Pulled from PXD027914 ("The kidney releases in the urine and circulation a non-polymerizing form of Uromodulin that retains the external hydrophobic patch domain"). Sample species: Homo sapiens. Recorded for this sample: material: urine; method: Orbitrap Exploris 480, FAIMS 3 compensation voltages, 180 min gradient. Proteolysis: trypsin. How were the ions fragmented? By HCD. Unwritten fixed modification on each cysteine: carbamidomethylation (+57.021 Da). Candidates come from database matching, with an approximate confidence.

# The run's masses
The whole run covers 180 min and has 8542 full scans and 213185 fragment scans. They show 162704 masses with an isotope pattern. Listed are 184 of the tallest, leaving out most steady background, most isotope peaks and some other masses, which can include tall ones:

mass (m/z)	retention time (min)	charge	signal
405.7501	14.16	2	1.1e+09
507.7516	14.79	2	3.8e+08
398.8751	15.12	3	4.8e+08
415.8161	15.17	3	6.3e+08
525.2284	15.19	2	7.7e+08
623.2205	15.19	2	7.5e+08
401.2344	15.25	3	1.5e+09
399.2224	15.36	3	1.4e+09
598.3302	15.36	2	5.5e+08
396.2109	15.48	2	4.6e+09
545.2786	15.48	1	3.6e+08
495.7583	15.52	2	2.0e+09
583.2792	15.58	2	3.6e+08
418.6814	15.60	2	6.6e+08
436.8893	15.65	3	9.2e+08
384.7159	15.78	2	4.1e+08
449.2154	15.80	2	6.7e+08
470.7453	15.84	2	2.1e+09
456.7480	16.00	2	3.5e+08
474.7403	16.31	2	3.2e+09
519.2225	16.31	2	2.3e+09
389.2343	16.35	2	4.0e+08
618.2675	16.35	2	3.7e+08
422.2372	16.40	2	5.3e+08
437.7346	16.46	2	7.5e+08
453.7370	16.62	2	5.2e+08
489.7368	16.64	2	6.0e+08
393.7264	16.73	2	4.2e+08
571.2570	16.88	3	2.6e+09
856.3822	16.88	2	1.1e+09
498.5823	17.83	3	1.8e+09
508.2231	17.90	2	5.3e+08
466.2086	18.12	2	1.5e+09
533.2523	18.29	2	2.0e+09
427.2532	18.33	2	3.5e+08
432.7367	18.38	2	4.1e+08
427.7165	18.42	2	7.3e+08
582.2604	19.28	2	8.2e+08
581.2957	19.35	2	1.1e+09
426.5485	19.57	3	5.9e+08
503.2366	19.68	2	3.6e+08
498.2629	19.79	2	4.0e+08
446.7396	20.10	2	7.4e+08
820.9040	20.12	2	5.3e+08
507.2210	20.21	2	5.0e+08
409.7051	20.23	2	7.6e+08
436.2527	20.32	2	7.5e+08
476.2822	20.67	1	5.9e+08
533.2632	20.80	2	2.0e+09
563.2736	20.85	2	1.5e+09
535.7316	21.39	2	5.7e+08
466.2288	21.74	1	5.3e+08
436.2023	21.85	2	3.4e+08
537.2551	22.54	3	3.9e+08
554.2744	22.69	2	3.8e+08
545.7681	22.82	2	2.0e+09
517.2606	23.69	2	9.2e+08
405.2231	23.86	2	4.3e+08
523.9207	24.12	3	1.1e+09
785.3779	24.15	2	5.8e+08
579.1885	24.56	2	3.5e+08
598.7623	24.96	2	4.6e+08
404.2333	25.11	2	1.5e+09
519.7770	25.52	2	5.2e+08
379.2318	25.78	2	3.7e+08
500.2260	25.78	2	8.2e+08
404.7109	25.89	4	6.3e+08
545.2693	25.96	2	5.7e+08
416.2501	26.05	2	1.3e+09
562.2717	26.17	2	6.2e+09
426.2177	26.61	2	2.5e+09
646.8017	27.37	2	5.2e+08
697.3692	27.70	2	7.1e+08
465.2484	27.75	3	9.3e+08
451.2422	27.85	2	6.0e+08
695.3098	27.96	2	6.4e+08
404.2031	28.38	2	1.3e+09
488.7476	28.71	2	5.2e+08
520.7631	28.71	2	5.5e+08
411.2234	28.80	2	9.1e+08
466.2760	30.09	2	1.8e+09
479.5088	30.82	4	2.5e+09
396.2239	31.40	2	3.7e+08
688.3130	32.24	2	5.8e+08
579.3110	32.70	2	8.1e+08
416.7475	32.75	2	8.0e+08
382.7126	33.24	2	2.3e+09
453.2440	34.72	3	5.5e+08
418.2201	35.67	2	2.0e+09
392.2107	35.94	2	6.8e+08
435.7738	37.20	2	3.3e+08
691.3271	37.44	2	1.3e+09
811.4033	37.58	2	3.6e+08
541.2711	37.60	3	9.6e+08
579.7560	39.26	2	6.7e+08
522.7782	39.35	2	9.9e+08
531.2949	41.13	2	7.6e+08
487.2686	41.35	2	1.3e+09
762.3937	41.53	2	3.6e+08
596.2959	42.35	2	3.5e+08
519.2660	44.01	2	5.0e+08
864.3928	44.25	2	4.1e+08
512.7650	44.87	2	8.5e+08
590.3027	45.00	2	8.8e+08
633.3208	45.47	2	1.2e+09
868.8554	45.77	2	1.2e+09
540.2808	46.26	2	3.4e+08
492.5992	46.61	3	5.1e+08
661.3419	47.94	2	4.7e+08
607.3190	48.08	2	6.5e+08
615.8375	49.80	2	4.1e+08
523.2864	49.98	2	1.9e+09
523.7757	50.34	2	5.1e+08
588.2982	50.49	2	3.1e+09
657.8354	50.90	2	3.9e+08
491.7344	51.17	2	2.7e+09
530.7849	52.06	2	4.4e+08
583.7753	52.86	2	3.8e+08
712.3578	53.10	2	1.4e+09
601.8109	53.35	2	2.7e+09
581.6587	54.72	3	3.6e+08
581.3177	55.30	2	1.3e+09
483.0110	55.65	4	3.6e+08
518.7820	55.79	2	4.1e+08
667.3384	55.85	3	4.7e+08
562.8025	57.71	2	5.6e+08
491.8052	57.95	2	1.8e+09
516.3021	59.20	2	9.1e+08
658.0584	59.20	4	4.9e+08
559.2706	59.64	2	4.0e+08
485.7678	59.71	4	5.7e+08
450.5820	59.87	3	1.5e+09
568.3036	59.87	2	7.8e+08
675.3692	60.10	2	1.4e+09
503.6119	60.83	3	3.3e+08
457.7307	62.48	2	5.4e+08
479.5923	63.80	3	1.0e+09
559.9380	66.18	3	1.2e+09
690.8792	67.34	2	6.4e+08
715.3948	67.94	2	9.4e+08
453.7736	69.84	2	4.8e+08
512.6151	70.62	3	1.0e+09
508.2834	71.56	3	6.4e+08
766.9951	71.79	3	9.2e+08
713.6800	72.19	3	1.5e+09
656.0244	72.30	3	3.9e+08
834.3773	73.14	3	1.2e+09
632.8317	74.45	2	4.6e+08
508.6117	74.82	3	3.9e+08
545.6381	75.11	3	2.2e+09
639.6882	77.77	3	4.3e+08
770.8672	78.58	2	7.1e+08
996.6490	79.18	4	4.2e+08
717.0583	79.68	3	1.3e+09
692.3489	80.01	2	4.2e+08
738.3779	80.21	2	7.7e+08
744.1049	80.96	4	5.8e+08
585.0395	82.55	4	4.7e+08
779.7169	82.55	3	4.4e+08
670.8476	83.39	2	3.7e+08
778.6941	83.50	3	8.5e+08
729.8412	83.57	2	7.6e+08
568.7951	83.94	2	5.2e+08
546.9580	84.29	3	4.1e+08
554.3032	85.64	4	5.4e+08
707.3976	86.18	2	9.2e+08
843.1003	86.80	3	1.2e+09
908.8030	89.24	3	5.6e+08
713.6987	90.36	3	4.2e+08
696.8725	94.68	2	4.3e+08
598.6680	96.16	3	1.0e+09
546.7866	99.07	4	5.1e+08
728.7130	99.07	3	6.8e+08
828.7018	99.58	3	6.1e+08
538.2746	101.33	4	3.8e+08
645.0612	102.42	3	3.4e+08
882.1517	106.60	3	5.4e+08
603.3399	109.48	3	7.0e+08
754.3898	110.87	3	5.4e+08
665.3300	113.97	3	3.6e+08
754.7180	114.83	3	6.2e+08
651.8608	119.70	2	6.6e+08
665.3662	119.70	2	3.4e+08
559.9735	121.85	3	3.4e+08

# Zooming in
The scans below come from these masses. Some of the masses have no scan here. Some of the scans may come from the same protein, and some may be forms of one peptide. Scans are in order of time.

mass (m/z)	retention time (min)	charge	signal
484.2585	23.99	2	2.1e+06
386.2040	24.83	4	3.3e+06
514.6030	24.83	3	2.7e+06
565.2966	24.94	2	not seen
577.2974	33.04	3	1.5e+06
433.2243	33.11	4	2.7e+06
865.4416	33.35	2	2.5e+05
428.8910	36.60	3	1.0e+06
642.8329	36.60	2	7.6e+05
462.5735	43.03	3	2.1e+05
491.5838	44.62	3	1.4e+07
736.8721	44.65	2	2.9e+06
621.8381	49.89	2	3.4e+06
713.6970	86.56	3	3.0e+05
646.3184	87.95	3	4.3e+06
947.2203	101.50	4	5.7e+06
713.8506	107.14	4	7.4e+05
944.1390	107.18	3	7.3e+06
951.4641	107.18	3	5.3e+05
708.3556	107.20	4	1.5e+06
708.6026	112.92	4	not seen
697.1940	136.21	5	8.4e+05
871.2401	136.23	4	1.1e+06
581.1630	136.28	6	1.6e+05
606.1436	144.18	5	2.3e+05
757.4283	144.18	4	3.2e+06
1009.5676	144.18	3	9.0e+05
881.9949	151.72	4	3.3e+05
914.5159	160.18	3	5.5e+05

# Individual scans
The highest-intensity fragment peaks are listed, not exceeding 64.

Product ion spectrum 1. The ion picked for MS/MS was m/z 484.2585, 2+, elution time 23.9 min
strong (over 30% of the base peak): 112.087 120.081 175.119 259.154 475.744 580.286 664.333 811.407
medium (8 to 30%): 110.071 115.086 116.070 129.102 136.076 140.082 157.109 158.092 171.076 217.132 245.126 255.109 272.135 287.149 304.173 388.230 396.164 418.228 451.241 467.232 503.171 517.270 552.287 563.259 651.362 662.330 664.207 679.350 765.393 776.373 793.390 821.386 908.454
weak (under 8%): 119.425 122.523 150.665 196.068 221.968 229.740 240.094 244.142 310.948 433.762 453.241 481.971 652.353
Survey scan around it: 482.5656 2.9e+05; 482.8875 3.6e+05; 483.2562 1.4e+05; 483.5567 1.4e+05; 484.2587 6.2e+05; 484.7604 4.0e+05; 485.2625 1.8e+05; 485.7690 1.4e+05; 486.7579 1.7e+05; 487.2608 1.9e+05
Proposed peptides:
#1 RFFEVNR: high
From: Protocadherin gamma-C3 (PCDHGC3, Q9UN70)
Peak annotations: 175.119 (y1), 388.230 (y3), 517.270 (y4), 664.333 (y5), 811.407 (y6), 304.173 (b2), 451.241 (b3), 580.286 (b4), 679.350 (b5), 793.390 (b6), 157.109 (y1-H2O), 158.092 (y1-NH3), 272.135 (y2-NH3), 287.149 (b2-NH3), 563.259 (b4-NH3), 662.330 (b5-NH3), 776.373 (b6-NH3), 552.287 (a4), 651.362 (a5), 475.744 (prec-NH3++), 112.087 (R-NH3 immonium), 120.081 (F immonium)

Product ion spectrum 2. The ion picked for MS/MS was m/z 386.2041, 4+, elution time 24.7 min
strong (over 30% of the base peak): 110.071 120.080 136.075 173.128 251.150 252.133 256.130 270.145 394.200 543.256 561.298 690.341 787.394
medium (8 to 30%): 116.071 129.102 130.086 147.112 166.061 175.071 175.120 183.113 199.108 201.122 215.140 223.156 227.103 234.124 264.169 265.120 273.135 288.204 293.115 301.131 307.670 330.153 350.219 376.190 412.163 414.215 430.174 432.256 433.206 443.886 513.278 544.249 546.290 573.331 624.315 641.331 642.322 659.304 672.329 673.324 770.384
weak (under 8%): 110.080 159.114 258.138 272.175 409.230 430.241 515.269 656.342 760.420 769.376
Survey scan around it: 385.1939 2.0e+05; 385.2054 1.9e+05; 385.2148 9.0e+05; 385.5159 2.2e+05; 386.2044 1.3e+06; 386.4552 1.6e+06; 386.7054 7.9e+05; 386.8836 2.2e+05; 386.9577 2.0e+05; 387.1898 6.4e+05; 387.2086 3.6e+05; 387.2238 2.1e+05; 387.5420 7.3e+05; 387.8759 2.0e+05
Proposed peptides:
#1 VIHYEIPEEREK: high
From: Protocadherin gamma-C3 (PCDHGC3, Q9UN70)
Peak annotations: 147.112 (y1), 432.256 (y3), 561.298 (y4), 690.341 (y5), 787.394 (y6), 394.200 (y6++), 515.269 (y8++), 443.886 (y10+++), 350.219 (b3), 513.278 (b4), 642.322 (b5), 129.102 (y1-H2O), 130.086 (y1-NH3), 672.329 (y5-H2O), 769.376 (y6-H2O), 624.315 (b5-H2O), 199.108 (int. PE-CO), 223.156 (int. IH-CO), 227.103 (int. PE), 251.150 (int. IH), 265.120 (int. YE-CO), 273.135 (int. HY-CO), 293.115 (int. YE), 301.131 (int. HY), 412.163 (int. HYE-H2O), 414.215 (int. IHY), 430.174 (int. HYE), 543.256 (int. IHYE), 110.071 (H immonium), 136.075 (Y immonium)

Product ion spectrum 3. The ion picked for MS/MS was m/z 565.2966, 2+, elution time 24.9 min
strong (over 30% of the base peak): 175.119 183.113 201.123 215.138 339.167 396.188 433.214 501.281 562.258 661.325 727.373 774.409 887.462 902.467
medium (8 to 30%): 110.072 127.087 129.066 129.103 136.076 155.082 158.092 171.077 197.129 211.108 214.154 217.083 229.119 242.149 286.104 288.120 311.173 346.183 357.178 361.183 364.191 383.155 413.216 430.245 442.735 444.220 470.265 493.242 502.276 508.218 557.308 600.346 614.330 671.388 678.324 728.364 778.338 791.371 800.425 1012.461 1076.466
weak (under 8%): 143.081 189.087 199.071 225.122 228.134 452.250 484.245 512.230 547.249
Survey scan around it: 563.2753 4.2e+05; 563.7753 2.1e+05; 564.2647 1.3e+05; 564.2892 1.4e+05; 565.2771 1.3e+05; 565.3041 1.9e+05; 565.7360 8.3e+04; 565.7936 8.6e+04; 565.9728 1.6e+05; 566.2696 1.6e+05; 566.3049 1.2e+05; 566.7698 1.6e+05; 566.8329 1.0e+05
Proposed peptides:
#1 EISEAVAPGTR: high
From: Protocadherin gamma-C3 (PCDHGC3, Q9UN70)
Peak annotations: 175.119 (y1), 430.245 (y4), 501.281 (y5), 600.346 (y6), 671.388 (y7), 800.425 (y8), 887.462 (y9), 158.092 (y1-NH3), 413.216 (y4-NH3), 484.245 (y5-NH3), 225.122 (b2-H2O), 512.230 (b5-H2O), 215.138 (a2), 242.149 (int. AVA), 288.120 (int. SEA)

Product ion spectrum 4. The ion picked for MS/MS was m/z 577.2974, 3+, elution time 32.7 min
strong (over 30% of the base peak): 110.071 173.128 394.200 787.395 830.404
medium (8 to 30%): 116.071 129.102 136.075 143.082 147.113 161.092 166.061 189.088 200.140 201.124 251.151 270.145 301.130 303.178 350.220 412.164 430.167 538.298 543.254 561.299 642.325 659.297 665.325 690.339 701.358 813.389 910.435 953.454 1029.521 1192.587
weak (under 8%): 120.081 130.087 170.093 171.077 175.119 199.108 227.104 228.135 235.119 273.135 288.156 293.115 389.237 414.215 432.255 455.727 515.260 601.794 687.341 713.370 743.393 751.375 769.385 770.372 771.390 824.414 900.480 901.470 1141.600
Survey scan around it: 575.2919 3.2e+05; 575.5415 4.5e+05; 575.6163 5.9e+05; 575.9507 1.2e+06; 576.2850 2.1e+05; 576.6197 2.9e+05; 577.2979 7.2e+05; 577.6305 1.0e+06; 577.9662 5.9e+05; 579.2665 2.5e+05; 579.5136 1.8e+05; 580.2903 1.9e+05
Compared with scan 2, the neutral mass is about 188.08 Da heavier. The peaks in common include scan 2's y1, y3, y4, y5, y6, y6++ and y8++. Moved by the same mass: that scan's b3 to 538.298 (b5 here), b4 to 701.358 (b6 here), b5 to 830.404 (b7 here).
Proposed peptides:
#1 STVIHYEIPEEREK: high
From: Protocadherin gamma-C3 (PCDHGC3, Q9UN70)
Peak annotations: 147.113 (y1), 432.255 (y3), 561.299 (y4), 690.339 (y5), 787.395 (y6), 394.200 (y6++), 900.480 (y7), 1029.521 (y8), 515.260 (y8++), 1192.587 (y9), 665.325 (y10++), 771.390 (y12++), 189.088 (b2), 288.156 (b3), 538.298 (b5), 701.358 (b6), 830.404 (b7), 129.102 (y1-H2O), 130.087 (y1-NH3), 769.385 (y6-H2O), 770.372 (y6-NH3), 171.077 (b2-H2O), 270.145 (b3-H2O), 161.092 (a2), 173.128 (int. TV-CO), 199.108 (int. PE-CO), 201.124 (int. TV), 227.104 (int. PE), 251.151 (int. IH), 273.135 (int. HY-CO), 293.115 (int. YE), 301.130 (int. HY), 350.220 (int. VIH), 414.215 (int. IHY), 543.254 (int. IHYE), 110.071 (H immonium), 136.075 (Y immonium)

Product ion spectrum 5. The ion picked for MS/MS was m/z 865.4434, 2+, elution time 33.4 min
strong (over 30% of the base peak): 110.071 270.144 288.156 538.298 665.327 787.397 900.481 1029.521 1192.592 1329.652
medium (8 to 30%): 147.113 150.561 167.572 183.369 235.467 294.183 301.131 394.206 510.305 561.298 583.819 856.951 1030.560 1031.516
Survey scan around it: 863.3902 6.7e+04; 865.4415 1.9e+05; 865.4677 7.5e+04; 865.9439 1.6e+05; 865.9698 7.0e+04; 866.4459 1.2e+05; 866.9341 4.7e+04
Same neutral mass as scan 4, in a different charge state. The peaks in common include that scan's b5, y1, y4, y6, y7, y8, y9 and y10++.
Proposed peptides:
#1 STVIHYEIPEEREK: high
From: Protocadherin gamma-C3 (PCDHGC3, Q9UN70)
Peak annotations: 147.113 (y1), 561.298 (y4), 787.397 (y6), 900.481 (y7), 1029.521 (y8), 1192.592 (y9), 1329.652 (y10), 665.327 (y10++), 288.156 (b3), 538.298 (b5), 270.144 (b3-H2O), 510.305 (a5), 301.131 (int. HY), 110.071 (H immonium)

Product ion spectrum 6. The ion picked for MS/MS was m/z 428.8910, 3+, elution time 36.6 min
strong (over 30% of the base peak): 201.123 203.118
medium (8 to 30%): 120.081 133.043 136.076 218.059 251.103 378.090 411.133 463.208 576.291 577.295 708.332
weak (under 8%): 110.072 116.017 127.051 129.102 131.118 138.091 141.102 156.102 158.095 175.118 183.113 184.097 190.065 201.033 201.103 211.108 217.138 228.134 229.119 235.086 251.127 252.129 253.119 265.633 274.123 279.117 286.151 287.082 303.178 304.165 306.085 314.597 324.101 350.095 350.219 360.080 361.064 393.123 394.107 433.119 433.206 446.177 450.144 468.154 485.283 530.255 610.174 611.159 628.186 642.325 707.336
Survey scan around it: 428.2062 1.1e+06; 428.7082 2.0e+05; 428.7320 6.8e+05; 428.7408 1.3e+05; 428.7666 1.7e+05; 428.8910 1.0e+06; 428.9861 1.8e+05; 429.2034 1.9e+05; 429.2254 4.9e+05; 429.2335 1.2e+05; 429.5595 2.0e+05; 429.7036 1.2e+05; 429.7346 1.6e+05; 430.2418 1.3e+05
Compared with scan 2, this peptide measures about 257.14 Da lighter. Shared peaks include that scan's b3 and b5. Moved by the same mass, divided by the ion's charge: that scan's y3 to 175.118 (y1 here), y4 to 304.165 (y2 here), y5 to 433.206 (y3 here), y6 to 530.255 (y4 here), y6++ to 265.633 (y4++ here).
Proposed peptides:
#1 VIHYEIPEER: fairly high
From: Protocadherin gamma-C3 (PCDHGC3, Q9UN70)
Peak annotations: 175.118 (y1), 304.165 (y2), 433.206 (y3), 530.255 (y4), 265.633 (y4++), 350.219 (b3), 642.325 (b5), 158.095 (y1-NH3), 286.151 (y2-H2O), 110.072 (H immonium), 136.076 (Y immonium)

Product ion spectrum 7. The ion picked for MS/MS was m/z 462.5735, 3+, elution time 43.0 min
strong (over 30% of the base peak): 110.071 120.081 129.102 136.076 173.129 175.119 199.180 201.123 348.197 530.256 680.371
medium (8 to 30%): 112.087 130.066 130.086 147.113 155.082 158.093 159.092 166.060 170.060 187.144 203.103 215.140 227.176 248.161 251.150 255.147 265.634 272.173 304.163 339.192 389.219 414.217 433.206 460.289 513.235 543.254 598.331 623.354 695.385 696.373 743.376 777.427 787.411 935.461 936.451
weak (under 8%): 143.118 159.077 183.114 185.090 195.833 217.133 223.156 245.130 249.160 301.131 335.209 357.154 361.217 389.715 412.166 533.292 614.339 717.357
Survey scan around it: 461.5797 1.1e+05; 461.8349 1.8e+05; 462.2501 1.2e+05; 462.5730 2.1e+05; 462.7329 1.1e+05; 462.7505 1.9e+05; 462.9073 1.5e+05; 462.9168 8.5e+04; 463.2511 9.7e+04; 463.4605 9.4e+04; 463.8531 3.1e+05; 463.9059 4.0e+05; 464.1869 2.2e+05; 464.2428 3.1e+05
Compared with scan 6, the neutral mass is about 101.05 Da heavier. Shared peaks include that scan's y1, y2, y3, y4 and y4++. Shifted by that mass: that scan's b5 to 743.376 (b6 here).
Proposed peptides:
#1 TVIHYEIPEER: high
From: Protocadherin gamma-C3 (PCDHGC3, Q9UN70)
Peak annotations: 175.119 (y1), 304.163 (y2), 433.206 (y3), 530.256 (y4), 265.634 (y4++), 935.461 (y7), 201.123 (b2), 614.339 (b5), 743.376 (b6), 158.093 (y1-NH3), 513.235 (y4-NH3), 183.114 (b2-H2O), 217.133 (b4-H2O++), 173.129 (a2), 414.217 (int. IHY), 543.254 (int. IHYE), 110.071 (H immonium), 112.087 (R-NH3 immonium), 136.076 (Y immonium)

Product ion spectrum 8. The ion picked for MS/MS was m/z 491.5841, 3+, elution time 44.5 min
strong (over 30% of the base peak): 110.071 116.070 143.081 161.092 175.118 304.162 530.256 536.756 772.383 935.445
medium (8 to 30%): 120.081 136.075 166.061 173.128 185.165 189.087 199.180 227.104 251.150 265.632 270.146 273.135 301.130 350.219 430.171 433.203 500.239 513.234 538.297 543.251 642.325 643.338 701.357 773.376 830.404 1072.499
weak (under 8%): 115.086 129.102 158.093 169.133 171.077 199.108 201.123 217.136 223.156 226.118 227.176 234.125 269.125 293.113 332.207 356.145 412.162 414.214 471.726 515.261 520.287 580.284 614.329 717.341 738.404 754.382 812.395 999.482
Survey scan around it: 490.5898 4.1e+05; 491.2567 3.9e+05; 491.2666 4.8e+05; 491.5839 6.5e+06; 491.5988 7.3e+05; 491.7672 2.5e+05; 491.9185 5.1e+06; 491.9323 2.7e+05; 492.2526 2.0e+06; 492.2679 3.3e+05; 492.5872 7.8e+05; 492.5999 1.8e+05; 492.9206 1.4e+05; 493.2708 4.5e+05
Against scan 7, this peptide measures about 87.03 Da heavier. Shared peaks include that scan's y1, y2, y3, y4, y4++ and y7. Shifted by that mass: scan 7's b5 to 701.357 (b6 here), b6 to 830.404 (b7 here).
Proposed peptides:
#1 STVIHYEIPEER: high
From: Protocadherin gamma-C3 (PCDHGC3, Q9UN70)
Peak annotations: 175.118 (y1), 304.162 (y2), 433.203 (y3), 530.256 (y4), 265.632 (y4++), 643.338 (y5), 772.383 (y6), 935.445 (y7), 1072.499 (y8), 536.756 (y8++), 189.087 (b2), 538.297 (b5), 701.357 (b6), 830.404 (b7), 158.093 (y1-NH3), 513.234 (y4-NH3), 171.077 (b2-H2O), 270.146 (b3-H2O), 520.287 (b5-H2O), 812.395 (b7-H2O), 161.092 (a2), 173.128 (int. TV-CO), 199.108 (int. PE-CO), 201.123 (int. TV), 223.156 (int. IH-CO), 227.104 (int. PE), 251.150 (int. IH), 273.135 (int. HY-CO), 293.113 (int. YE), 301.130 (int. HY), 350.219 (int. VIH), 356.145 (int. PEE), 412.162 (int. HYE-H2O), 414.214 (int. IHY), 430.171 (int. HYE), 110.071 (H immonium), 136.075 (Y immonium)

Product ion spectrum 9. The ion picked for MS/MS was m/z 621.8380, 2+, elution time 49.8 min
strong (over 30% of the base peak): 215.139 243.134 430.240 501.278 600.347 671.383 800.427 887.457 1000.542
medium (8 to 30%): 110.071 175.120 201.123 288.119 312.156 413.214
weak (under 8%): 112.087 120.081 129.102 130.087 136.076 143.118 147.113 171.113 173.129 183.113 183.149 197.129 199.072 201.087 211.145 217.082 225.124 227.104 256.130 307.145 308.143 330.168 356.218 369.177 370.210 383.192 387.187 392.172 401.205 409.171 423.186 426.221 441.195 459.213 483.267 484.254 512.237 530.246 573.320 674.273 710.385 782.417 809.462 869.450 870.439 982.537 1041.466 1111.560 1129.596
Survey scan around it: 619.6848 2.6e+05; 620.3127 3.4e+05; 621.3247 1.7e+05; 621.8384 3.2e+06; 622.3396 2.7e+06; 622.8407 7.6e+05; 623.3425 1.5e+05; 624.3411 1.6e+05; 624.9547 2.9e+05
Compared with scan 3, this peptide measures about 113.08 Da heavier. The peaks in common include scan 3's y1, y4, y5, y6, y7, y8 and y9.
Proposed peptides:
#1 LEISEAVAPGTR: high
From: Protocadherin gamma-C3 (PCDHGC3, Q9UN70)
Peak annotations: 175.120 (y1), 430.240 (y4), 501.278 (y5), 600.347 (y6), 671.383 (y7), 800.427 (y8), 887.457 (y9), 1000.542 (y10), 243.134 (b2), 356.218 (b3), 413.214 (y4-NH3), 483.267 (y5-H2O), 484.254 (y5-NH3), 782.417 (y8-H2O), 869.450 (y9-H2O), 870.439 (y9-NH3), 982.537 (y10-H2O), 225.124 (b2-H2O), 215.139 (a2), 143.118 (int. AV-CO), 171.113 (int. AV), 173.129 (int. IS-CO), 183.113 (int. IS-H2O), 199.072 (int. SE-H2O), 201.087 (int. EA), 201.123 (int. IS), 217.082 (int. SE), 256.130 (int. PGT), 288.119 (int. SEA), 312.156 (int. EIS-H2O), 330.168 (int. EIS), 387.187 (int. SEAV), 401.205 (int. ISEA), 112.087 (R-NH3 immonium)

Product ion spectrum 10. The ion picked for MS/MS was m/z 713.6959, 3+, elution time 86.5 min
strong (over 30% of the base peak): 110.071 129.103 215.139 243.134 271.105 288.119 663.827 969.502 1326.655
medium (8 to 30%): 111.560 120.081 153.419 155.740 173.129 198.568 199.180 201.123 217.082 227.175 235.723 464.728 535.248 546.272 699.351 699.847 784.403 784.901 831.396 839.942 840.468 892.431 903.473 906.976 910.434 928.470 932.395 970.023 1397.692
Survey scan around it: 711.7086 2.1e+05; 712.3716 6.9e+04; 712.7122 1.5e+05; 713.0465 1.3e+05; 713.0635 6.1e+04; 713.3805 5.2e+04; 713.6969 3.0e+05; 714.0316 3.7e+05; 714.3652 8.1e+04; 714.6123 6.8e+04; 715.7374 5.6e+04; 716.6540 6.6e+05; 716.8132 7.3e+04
Compared with scan 9, the neutral mass is about 896.40 Da heavier. Recurring here: scan 9's b2. Moved by the same mass: scan 9's y4 to 1326.655 (y12 here), y5 to 1397.692 (y13 here).
Proposed peptides:
#1 LEISEAVAPGTRFPLESAHD: fairly high
From: Protocadherin gamma-C3 (PCDHGC3, Q9UN70)
Peak annotations: 271.105 (y2), 1326.655 (y12), 663.827 (y12++), 1397.692 (y13), 699.351 (y13++), 784.403 (y15++), 892.431 (y17++), 243.134 (b2), 215.139 (a2), 173.129 (int. IS-CO), 201.123 (int. IS), 217.082 (int. SE), 288.119 (int. SEA), 110.071 (H immonium), 120.081 (F immonium), 699.847 (y13++ isotope), 784.901 (y15++ isotope)

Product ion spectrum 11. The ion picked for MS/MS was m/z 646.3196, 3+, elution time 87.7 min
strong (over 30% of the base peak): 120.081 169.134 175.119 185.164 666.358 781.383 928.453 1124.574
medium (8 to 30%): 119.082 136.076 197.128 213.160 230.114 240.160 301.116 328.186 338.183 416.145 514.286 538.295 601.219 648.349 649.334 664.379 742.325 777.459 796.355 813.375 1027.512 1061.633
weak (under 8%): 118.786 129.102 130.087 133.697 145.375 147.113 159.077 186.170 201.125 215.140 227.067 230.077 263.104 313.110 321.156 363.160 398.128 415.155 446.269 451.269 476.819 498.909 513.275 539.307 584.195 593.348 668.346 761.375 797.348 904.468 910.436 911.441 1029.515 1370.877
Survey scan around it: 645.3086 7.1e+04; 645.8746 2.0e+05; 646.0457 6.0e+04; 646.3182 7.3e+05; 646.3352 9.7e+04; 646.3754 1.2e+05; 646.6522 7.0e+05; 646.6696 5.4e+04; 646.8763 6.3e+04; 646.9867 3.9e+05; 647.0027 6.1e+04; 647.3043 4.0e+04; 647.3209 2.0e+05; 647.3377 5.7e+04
Proposed peptides:
#1 VLDANDNAPVFN[Deamidated]QSLYR: high
From: Protocadherin gamma-C3 (PCDHGC3, Q9UN70)
Peak annotations: 175.119 (y1), 338.183 (y2), 451.269 (y3), 538.295 (y4), 666.358 (y5), 781.383 (y6), 928.453 (y7), 1027.512 (y8), 1124.574 (y9), 213.160 (b2), 328.186 (b3), 813.375 (b8), 910.436 (b9), 321.156 (y2-NH3), 648.349 (y5-H2O), 649.334 (y5-NH3), 796.355 (b8-NH3), 185.164 (a2), 169.134 (int. PV-CO), 197.128 (int. PV), 201.125 (int. SL), 230.077 (int. ND), 263.104 (int. FN[Deamidated]), 301.116 (int. DAN), 415.155 (int. ANDN), 416.145 (int. DAND), 120.081 (F immonium), 136.076 (Y immonium), 186.170 (a2 isotope), 911.441 (b9 isotope)

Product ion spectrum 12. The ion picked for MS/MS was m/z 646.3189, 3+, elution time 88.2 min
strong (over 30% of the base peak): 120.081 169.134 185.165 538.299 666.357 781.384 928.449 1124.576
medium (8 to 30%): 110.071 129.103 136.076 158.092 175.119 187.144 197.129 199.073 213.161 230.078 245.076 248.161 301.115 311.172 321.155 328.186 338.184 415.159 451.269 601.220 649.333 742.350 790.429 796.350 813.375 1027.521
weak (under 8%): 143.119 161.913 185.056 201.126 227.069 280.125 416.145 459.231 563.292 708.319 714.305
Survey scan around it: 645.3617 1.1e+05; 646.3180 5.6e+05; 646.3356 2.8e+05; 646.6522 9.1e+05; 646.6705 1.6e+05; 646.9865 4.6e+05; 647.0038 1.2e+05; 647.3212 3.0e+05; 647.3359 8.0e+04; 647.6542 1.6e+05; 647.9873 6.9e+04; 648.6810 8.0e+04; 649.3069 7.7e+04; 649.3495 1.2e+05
Same precursor as scan 11. The peaks in common include that scan's y2, y3, y4, y5, y6, y7, y8 and y9.
Proposed peptides:
#1 VLDANDNAPVFN[Deamidated]QSLYR: high
From: Protocadherin gamma-C3 (PCDHGC3, Q9UN70)
Peak annotations: 175.119 (y1), 338.184 (y2), 451.269 (y3), 538.299 (y4), 666.357 (y5), 781.384 (y6), 928.449 (y7), 1027.521 (y8), 1124.576 (y9), 213.161 (b2), 328.186 (b3), 813.375 (b8), 158.092 (y1-NH3), 321.155 (y2-NH3), 649.333 (y5-NH3), 796.350 (b8-NH3), 185.165 (a2), 169.134 (int. PV-CO), 197.129 (int. PV), 201.126 (int. SL), 230.078 (int. ND), 301.115 (int. DAN), 415.159 (int. ANDN), 416.145 (int. DAND), 120.081 (F immonium), 136.076 (Y immonium)

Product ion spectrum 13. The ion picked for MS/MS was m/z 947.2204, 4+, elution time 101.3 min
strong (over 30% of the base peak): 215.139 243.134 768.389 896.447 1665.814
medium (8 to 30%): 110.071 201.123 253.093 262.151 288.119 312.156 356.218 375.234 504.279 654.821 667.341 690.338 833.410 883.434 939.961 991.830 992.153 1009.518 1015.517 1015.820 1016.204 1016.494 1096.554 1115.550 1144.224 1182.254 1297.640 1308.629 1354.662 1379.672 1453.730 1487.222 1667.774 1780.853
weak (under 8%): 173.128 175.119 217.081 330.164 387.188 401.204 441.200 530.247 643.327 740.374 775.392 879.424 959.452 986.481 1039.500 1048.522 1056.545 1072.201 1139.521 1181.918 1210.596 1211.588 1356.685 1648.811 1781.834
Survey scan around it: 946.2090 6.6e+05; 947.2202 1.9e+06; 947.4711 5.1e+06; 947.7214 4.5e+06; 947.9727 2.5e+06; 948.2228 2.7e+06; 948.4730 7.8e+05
Against scan 9, the neutral mass is about 2543.19 Da heavier. Shared peaks include scan 9's b2, b3 and y1.
Proposed peptides:
#1 LEISEAVAPGTRFPLESAHDPDVGSNSLQTYELSR: high
From: Protocadherin gamma-C3 (PCDHGC3, Q9UN70)
Peak annotations: 175.119 (y1), 262.151 (y2), 375.234 (y3), 504.279 (y4), 667.341 (y5), 768.389 (y6), 896.447 (y7), 1096.554 (y9), 1210.596 (y10), 1297.640 (y11), 1354.662 (y12), 1453.730 (y13), 1665.814 (y15), 833.410 (y15++), 1780.853 (y16), 959.452 (y17++), 1487.222 (y27++), 1048.522 (y29+++), 1072.201 (y30+++), 1144.224 (y32+++), 1181.918 (y33+++), 243.134 (b2), 356.218 (b3), 643.327 (b6), 879.424 (y7-NH3), 215.139 (a2), 173.128 (int. IS-CO), 201.123 (int. IS), 217.081 (int. SE), 253.093 (int. HD), 288.119 (int. SEA), 312.156 (int. PDV), 330.164 (int. EIS), 387.188 (int. SEAV), 401.204 (int. ISEA), 110.071 (H immonium), 1182.254 (y33+++ isotope)

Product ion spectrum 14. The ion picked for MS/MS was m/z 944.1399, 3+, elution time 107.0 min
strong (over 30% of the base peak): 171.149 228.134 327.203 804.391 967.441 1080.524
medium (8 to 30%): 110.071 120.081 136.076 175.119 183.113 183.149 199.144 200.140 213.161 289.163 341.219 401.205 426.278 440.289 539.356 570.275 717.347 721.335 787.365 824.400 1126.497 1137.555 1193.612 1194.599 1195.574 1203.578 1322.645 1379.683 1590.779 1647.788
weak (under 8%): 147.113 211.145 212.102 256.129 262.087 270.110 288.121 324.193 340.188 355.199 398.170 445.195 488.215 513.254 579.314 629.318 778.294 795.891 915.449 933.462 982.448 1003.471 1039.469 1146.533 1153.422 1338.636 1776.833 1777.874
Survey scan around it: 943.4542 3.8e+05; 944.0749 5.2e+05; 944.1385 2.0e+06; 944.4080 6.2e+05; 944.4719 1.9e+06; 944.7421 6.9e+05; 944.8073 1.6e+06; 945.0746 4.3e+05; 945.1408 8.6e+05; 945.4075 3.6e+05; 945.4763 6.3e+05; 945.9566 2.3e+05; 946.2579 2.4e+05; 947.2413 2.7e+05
Proposed peptides:
#1 VVQVLATDLDEGPNGEIIYSFGSHNR: high
From: Protocadherin gamma-C3 (PCDHGC3, Q9UN70)
Peak annotations: 175.119 (y1), 289.163 (y2), 513.254 (y4), 570.275 (y5), 717.347 (y6), 967.441 (y8), 1080.524 (y9), 1193.612 (y10), 1322.645 (y11), 1379.683 (y12), 1590.779 (y14), 795.891 (y14++), 1647.788 (y15), 824.400 (y15++), 1776.833 (y16), 1146.533 (y21++), 199.144 (b2), 327.203 (b3), 539.356 (b5), 171.149 (a2), 200.140 (int. VQ-CO), 212.102 (int. PN), 213.161 (int. VL), 228.134 (int. VQ), 270.110 (int. ATD-H2O), 288.121 (int. ATD), 341.219 (int. QVL), 398.170 (int. YSF), 401.205 (int. LATD), 440.289 (int. VQVL), 445.195 (int. TDLD), 110.071 (H immonium), 120.081 (F immonium), 136.076 (Y immonium)

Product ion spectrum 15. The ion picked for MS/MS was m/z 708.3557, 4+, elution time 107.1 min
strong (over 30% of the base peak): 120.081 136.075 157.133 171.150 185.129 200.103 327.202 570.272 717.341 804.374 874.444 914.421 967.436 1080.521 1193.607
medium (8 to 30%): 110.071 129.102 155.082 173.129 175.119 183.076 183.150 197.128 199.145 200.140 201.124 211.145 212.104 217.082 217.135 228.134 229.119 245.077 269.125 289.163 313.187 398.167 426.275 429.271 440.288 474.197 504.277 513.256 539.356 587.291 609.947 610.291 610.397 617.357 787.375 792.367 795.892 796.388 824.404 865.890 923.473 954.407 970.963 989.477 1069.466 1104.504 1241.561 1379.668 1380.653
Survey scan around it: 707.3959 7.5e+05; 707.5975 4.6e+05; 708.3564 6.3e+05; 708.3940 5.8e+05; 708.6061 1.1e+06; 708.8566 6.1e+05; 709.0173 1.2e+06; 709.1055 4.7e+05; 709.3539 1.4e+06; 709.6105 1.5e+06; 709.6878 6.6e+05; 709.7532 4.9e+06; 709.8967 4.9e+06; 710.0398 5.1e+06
Same neutral mass as scan 14, at another charge and at about the same time. Shared peaks include scan 14's y5, y6, y8, y9, y10, y12, y14++ and y15++.
Proposed peptides:
#1 VVQVLATDLDEGPNGEIIYSFGSHNR: high
From: Protocadherin gamma-C3 (PCDHGC3, Q9UN70)
Peak annotations: 175.119 (y1), 289.163 (y2), 513.256 (y4), 570.272 (y5), 717.341 (y6), 804.374 (y7), 967.436 (y8), 1080.521 (y9), 1193.607 (y10), 1379.668 (y12), 795.892 (y14++), 824.404 (y15++), 199.145 (b2), 327.202 (b3), 426.275 (b4), 539.356 (b5), 610.397 (b6), 787.375 (y14-NH3++), 171.150 (a2), 155.082 (int. GP), 157.133 (int. LA-CO), 185.129 (int. LA), 200.140 (int. VQ-CO), 201.124 (int. DL-CO), 212.104 (int. PN), 217.082 (int. TD), 228.134 (int. VQ), 229.119 (int. DL), 245.077 (int. DE), 269.125 (int. GPN), 398.167 (int. EGPN), 440.288 (int. VQVL), 110.071 (H immonium), 120.081 (F immonium), 136.075 (Y immonium), 796.388 (y14++ isotope)

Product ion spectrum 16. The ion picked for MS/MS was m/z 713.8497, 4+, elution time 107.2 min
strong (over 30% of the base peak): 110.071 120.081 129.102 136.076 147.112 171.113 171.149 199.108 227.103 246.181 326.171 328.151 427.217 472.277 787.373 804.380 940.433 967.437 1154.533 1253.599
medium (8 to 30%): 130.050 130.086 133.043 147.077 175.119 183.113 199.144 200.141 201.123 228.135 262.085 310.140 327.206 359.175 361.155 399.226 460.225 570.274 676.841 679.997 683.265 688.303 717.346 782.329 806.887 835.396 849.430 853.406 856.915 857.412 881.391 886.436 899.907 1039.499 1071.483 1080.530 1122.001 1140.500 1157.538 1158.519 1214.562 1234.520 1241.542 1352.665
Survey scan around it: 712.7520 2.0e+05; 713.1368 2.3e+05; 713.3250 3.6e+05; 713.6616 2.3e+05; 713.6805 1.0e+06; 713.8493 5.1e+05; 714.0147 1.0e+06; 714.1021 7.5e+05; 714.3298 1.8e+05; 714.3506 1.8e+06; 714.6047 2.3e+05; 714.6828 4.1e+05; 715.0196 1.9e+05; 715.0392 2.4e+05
Compared with scan 14, the neutral mass is about 21.97 Da heavier. Shared peaks include that scan's b2, b3, y1, y5, y6, y8 and y9. Shifted by that mass, divided by the ion's charge: scan 14's y14++ to 806.887, y15++ to 835.396, y21++ to 1157.538.
Proposed peptides:
#1 VVQVLATDLDEGPNGEIIYSFGSHNR and a sodium ion in place of a proton (+21.982 Da), position not fixed by the fragments: fairly high
From: Protocadherin gamma-C3 (PCDHGC3, Q9UN70)
Peak annotations: 175.119 (y1), 570.274 (y5), 717.346 (y6), 359.175 (y6++), 804.380 (y7), 967.437 (y8), 1080.530 (y9), 806.887 (y14++), 835.396 (y15++), 899.907 (y16++), 1071.483 (y19++), 1122.001 (y20++), 1157.538 (y21++), 199.144 (b2), 327.206 (b3), 171.149 (a2), 110.071 (H immonium), 120.081 (F immonium), 136.076 (Y immonium)

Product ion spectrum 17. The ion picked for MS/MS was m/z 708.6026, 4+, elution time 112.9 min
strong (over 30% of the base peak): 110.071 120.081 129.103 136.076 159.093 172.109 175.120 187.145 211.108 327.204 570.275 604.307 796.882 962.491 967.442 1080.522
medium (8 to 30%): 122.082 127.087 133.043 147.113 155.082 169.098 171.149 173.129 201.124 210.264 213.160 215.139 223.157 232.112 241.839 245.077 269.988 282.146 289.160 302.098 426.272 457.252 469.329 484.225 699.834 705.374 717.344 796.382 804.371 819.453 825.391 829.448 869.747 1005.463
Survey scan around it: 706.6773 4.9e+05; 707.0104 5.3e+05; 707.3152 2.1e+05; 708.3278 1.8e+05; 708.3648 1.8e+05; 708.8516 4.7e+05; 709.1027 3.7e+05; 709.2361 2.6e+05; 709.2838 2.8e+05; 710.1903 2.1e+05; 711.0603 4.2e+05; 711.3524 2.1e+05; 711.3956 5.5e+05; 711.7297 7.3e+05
Compared with scan 14, this peptide measures about 0.98 Da heavier. Shared peaks include scan 14's b3, y1, y2, y5, y6, y8 and y9. Shifted by that mass, divided by the ion's charge: that scan's y14++ to 796.382.
Proposed peptides:
#1 VVQVLATDLDEGPN[Deamidated]GEIIYSFGSHNR: fairly high
From: Protocadherin gamma-C3 (PCDHGC3, Q9UN70)
Peak annotations: 175.120 (y1), 289.160 (y2), 570.275 (y5), 717.344 (y6), 804.371 (y7), 967.442 (y8), 484.225 (y8++), 1080.522 (y9), 796.382 (y14++), 327.204 (b3), 426.272 (b4), 171.149 (a2), 127.087 (int. GP-CO), 155.082 (int. GP), 213.160 (int. VL), 245.077 (int. DE), 302.098 (int. DEG), 110.071 (H immonium), 120.081 (F immonium), 136.076 (Y immonium), 796.882 (y14++ isotope)

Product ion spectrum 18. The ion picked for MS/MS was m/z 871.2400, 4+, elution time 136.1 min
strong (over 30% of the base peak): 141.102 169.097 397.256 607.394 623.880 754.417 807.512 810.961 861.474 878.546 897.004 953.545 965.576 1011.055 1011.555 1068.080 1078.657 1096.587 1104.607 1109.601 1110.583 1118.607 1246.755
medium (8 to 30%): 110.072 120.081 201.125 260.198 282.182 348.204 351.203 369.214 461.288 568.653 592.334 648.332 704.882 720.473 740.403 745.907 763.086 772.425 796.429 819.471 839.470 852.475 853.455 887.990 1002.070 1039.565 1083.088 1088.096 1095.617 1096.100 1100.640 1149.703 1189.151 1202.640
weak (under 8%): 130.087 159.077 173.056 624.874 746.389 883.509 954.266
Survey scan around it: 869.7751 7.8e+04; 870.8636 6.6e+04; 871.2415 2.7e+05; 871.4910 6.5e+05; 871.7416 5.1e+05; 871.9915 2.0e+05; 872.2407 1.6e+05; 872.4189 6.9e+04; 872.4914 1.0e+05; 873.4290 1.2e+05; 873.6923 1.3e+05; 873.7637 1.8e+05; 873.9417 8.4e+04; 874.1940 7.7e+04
Proposed peptides:
#1 ALDREREPSLQLVLTALDGGTPALSASLPIHIK: high
From: Protocadherin gamma-C3 (PCDHGC3, Q9UN70)
Peak annotations: 260.198 (y2), 397.256 (y3), 607.394 (y5), 720.473 (y6), 807.512 (y7), 878.546 (y8), 965.576 (y9), 1078.657 (y10), 1149.703 (y11), 1246.755 (y12), 623.880 (y12++), 648.332 (b11++), 704.882 (b12++), 754.417 (b13++), 810.961 (b14++), 861.474 (b15++), 897.004 (b16++), 953.545 (b17++), 1011.055 (b18++), 1039.565 (b19++), 1068.080 (b20++), 1118.607 (b21++), 1202.640 (b23++), 130.087 (y1-NH3), 745.907 (b13-NH3++), 852.475 (b15-H2O++), 887.990 (b16-H2O++), 1109.601 (b21-H2O++), 141.102 (int. PA-CO), 159.077 (int. GT), 169.097 (int. PA), 173.056 (int. DG), 201.125 (int. SL), 282.182 (int. PAL), 348.204 (int. PIH), 369.214 (int. PALS), 461.288 (int. LPIH), 110.072 (H immonium), 1011.555 (b18++ isotope)

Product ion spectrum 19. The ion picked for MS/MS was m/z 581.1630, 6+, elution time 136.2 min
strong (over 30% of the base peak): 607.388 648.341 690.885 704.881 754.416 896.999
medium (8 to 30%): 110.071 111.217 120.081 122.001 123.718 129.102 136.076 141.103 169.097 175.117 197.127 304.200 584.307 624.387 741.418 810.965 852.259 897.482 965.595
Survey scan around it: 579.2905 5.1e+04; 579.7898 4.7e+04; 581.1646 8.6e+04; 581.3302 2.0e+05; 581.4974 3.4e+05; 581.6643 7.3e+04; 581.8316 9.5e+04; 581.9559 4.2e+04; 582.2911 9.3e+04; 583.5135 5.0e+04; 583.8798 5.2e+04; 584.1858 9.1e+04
Same neutral mass as scan 18, at another charge and at about the same time. Shared peaks include that scan's b11++, b12++, b13++, b14++, b16++, y5 and y9.
Proposed peptides:
#1 ALDREREPSLQLVLTALDGGTPALSASLPIHIK: fairly high
From: Protocadherin gamma-C3 (PCDHGC3, Q9UN70)
Peak annotations: 607.388 (y5), 304.200 (y5++), 965.595 (y9), 584.307 (b10++), 648.341 (b11++), 704.881 (b12++), 754.416 (b13++), 810.965 (b14++), 896.999 (b16++), 129.102 (y1-H2O), 141.103 (int. PA-CO), 169.097 (int. PA), 110.071 (H immonium)

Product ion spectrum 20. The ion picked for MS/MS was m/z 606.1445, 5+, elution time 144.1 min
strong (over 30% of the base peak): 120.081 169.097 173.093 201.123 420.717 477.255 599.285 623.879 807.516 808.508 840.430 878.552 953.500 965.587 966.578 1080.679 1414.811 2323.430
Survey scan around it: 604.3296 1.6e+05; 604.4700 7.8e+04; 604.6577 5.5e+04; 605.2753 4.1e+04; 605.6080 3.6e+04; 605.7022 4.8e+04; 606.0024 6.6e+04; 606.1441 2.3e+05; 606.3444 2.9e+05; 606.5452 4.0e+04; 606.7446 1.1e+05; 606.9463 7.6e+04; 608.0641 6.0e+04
Compared with scan 18, this peptide measures about 455.24 Da lighter. Recurring here: scan 18's y7, y8, y9 and y12++. Moved by the same mass, divided by the ion's charge: that scan's b11++ to 420.717 (b7++ here), b12++ to 477.255 (b8++ here).
Proposed peptides:
#1 EREPSLQLVLTALDGGTPALSASLPIHIK: fairly high
From: Protocadherin gamma-C3 (PCDHGC3, Q9UN70)
Peak annotations: 807.516 (y7), 878.552 (y8), 965.587 (y9), 623.879 (y12++), 966.578 (y28+++), 599.285 (b5), 840.430 (b7), 420.717 (b7++), 953.500 (b8), 477.255 (b8++), 169.097 (int. PA), 173.093 (int. TA), 201.123 (int. SL)

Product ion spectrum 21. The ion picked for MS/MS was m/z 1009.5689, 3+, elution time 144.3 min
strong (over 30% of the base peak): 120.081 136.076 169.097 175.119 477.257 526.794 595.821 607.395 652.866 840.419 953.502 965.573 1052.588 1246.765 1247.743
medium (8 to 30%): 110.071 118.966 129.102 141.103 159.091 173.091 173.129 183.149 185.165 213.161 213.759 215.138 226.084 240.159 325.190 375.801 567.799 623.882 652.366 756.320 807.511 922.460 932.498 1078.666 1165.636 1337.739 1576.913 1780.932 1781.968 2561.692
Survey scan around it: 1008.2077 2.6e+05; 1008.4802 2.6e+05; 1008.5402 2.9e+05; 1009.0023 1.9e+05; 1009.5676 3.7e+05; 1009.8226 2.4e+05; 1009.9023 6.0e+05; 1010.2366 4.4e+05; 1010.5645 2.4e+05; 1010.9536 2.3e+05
Same neutral mass as scan 20, at another charge and at about the same time. The peaks in common include scan 20's b7, b8, b8++, y7, y9 and y12++.
Proposed peptides:
#1 EREPSLQLVLTALDGGTPALSASLPIHIK: fairly high
From: Protocadherin gamma-C3 (PCDHGC3, Q9UN70)
Peak annotations: 607.395 (y5), 807.511 (y7), 965.573 (y9), 1078.666 (y10), 1246.765 (y12), 623.882 (y12++), 840.419 (b7), 953.502 (b8), 477.257 (b8++), 1052.588 (b9), 526.794 (b9++), 1165.636 (b10), 1337.739 (b12), 1780.932 (b17), 129.102 (y1-H2O), 141.103 (int. PA-CO), 169.097 (int. PA), 173.091 (int. TA), 185.165 (int. LV-CO), 213.161 (int. LV), 215.138 (int. LT), 110.071 (H immonium)

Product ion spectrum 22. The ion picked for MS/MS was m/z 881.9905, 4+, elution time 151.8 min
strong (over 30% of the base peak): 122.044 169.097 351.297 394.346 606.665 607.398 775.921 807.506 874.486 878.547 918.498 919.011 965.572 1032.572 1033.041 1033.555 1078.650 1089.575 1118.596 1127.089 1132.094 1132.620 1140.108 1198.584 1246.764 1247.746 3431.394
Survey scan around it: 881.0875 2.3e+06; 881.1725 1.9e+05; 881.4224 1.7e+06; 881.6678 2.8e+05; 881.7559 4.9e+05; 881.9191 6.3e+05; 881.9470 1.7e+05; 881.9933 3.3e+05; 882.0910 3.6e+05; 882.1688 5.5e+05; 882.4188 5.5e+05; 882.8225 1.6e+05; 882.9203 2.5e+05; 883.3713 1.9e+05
Proposed peptides:
#1 [Carbamyl]-ALDREREPSLQLVLTALDGGTPALSASLPIHIK: very low
From: Protocadherin gamma-C3 (PCDHGC3, Q9UN70), if the peptide is right
Peak annotations: 607.398 (y5), 807.506 (y7), 878.547 (y8), 965.572 (y9), 1078.650 (y10), 1246.764 (y12), 775.921 (b13++), 918.498 (b16++), 1032.572 (b18++), 1089.575 (b20++), 1140.108 (b21++), 874.486 (b15-NH3++), 169.097 (int. PA)

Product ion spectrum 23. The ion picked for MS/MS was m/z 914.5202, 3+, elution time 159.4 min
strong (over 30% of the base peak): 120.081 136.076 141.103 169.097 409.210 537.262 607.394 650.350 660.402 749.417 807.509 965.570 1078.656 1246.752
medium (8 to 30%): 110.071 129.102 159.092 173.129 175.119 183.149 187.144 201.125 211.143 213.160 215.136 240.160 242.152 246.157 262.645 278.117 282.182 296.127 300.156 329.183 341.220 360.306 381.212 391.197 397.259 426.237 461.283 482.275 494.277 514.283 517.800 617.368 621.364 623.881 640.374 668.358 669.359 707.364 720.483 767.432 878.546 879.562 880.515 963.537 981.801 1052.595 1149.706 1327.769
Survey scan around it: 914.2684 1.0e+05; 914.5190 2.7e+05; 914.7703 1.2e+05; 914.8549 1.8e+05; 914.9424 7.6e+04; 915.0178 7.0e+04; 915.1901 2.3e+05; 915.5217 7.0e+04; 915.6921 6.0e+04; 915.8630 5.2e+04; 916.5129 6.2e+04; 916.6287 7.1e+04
Relative to scan 21, this peptide measures about 285.15 Da lighter. The peaks in common include that scan's y5, y7, y9, y10, y12 and y12++. Moved by the same mass: that scan's b8 to 668.358 (b6 here), b9 to 767.432 (b7 here), b12 to 1052.595 (b10 here).
Proposed peptides:
#1 EPSLQLVLTALDGGTPALSASLPIHIK: high
From: Protocadherin gamma-C3 (PCDHGC3, Q9UN70)
Peak annotations: 397.259 (y3), 607.394 (y5), 720.483 (y6), 807.509 (y7), 878.546 (y8), 965.570 (y9), 1078.656 (y10), 1149.706 (y11), 1246.752 (y12), 623.881 (y12++), 668.358 (b6), 767.432 (b7), 880.515 (b8), 1052.595 (b10), 129.102 (y1-H2O), 296.127 (b3-H2O), 409.210 (b4-H2O), 537.262 (b5-H2O), 650.350 (b6-H2O), 749.417 (b7-H2O), 963.537 (b9-H2O), 141.103 (int. PA-CO), 169.097 (int. PA), 173.129 (int. SL-CO), 183.149 (int. LP-CO), 201.125 (int. SL), 211.143 (int. LP), 213.160 (int. LV), 242.152 (int. LQ), 282.182 (int. PAL), 300.156 (int. ALD), 329.183 (int. SLQ), 341.220 (int. QLV), 426.237 (int. PSLQ), 110.071 (H immonium)

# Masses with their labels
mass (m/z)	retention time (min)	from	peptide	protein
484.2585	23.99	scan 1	RFFEVNR	PCDHGC3
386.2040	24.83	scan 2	VIHYEIPEEREK	PCDHGC3
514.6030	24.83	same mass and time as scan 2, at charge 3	VIHYEIPEEREK	PCDHGC3
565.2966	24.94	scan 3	EISEAVAPGTR	PCDHGC3
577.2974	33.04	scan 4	STVIHYEIPEEREK	PCDHGC3
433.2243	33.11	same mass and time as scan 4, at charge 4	STVIHYEIPEEREK	PCDHGC3
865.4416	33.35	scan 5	STVIHYEIPEEREK	PCDHGC3
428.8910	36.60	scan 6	VIHYEIPEER	PCDHGC3
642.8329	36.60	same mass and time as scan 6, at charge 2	VIHYEIPEER	PCDHGC3
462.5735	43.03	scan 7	TVIHYEIPEER	PCDHGC3
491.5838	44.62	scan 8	STVIHYEIPEER	PCDHGC3
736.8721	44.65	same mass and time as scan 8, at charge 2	STVIHYEIPEER	PCDHGC3
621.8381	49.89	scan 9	LEISEAVAPGTR	PCDHGC3
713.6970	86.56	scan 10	LEISEAVAPGTRFPLESAHD	PCDHGC3
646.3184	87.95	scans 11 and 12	VLDANDNAPVFN[Deamidated]QSLYR	PCDHGC3
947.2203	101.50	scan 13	LEISEAVAPGTRFPLESAHDPDVGSNSLQTYELSR	PCDHGC3
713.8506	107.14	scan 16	VVQVLATDLDEGPNGEIIYSFGSHNR with a sodium ion in place of a proton (+21.982 Da); the site is not settled	PCDHGC3
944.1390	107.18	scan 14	VVQVLATDLDEGPNGEIIYSFGSHNR	PCDHGC3
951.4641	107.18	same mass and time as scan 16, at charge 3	VVQVLATDLDEGPNGEIIYSFGSHNR + a sodium ion in place of a proton (+21.982 Da) (site open)	PCDHGC3
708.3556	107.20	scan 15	VVQVLATDLDEGPNGEIIYSFGSHNR	PCDHGC3
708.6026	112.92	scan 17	VVQVLATDLDEGPN[Deamidated]GEIIYSFGSHNR	PCDHGC3
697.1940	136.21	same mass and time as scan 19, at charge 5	ALDREREPSLQLVLTALDGGTPALSASLPIHIK	PCDHGC3
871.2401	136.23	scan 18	ALDREREPSLQLVLTALDGGTPALSASLPIHIK	PCDHGC3
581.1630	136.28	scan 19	ALDREREPSLQLVLTALDGGTPALSASLPIHIK	PCDHGC3
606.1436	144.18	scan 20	EREPSLQLVLTALDGGTPALSASLPIHIK	PCDHGC3
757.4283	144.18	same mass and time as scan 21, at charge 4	EREPSLQLVLTALDGGTPALSASLPIHIK	PCDHGC3
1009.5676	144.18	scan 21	EREPSLQLVLTALDGGTPALSASLPIHIK	PCDHGC3
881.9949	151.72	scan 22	[Carbamyl]-ALDREREPSLQLVLTALDGGTPALSASLPIHIK (only a guess)	PCDHGC3, if the peptide is right
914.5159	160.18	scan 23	EPSLQLVLTALDGGTPALSASLPIHIK	PCDHGC3

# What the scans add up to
- Scans 1, 2, 3, 4, 5, 6, 7, 8, 9, 10, 11, 12, 13, 14, 15, 16, 17, 18, 19, 20, 21 and 23: 15 peptides of Protocadherin gamma-C3 (PCDHGC3, Q9UN70). These scans cover residues 30-43, 75-81, 142-176, 201-250 and 263-288 of its 934 residues. Scan 22 may belong here too.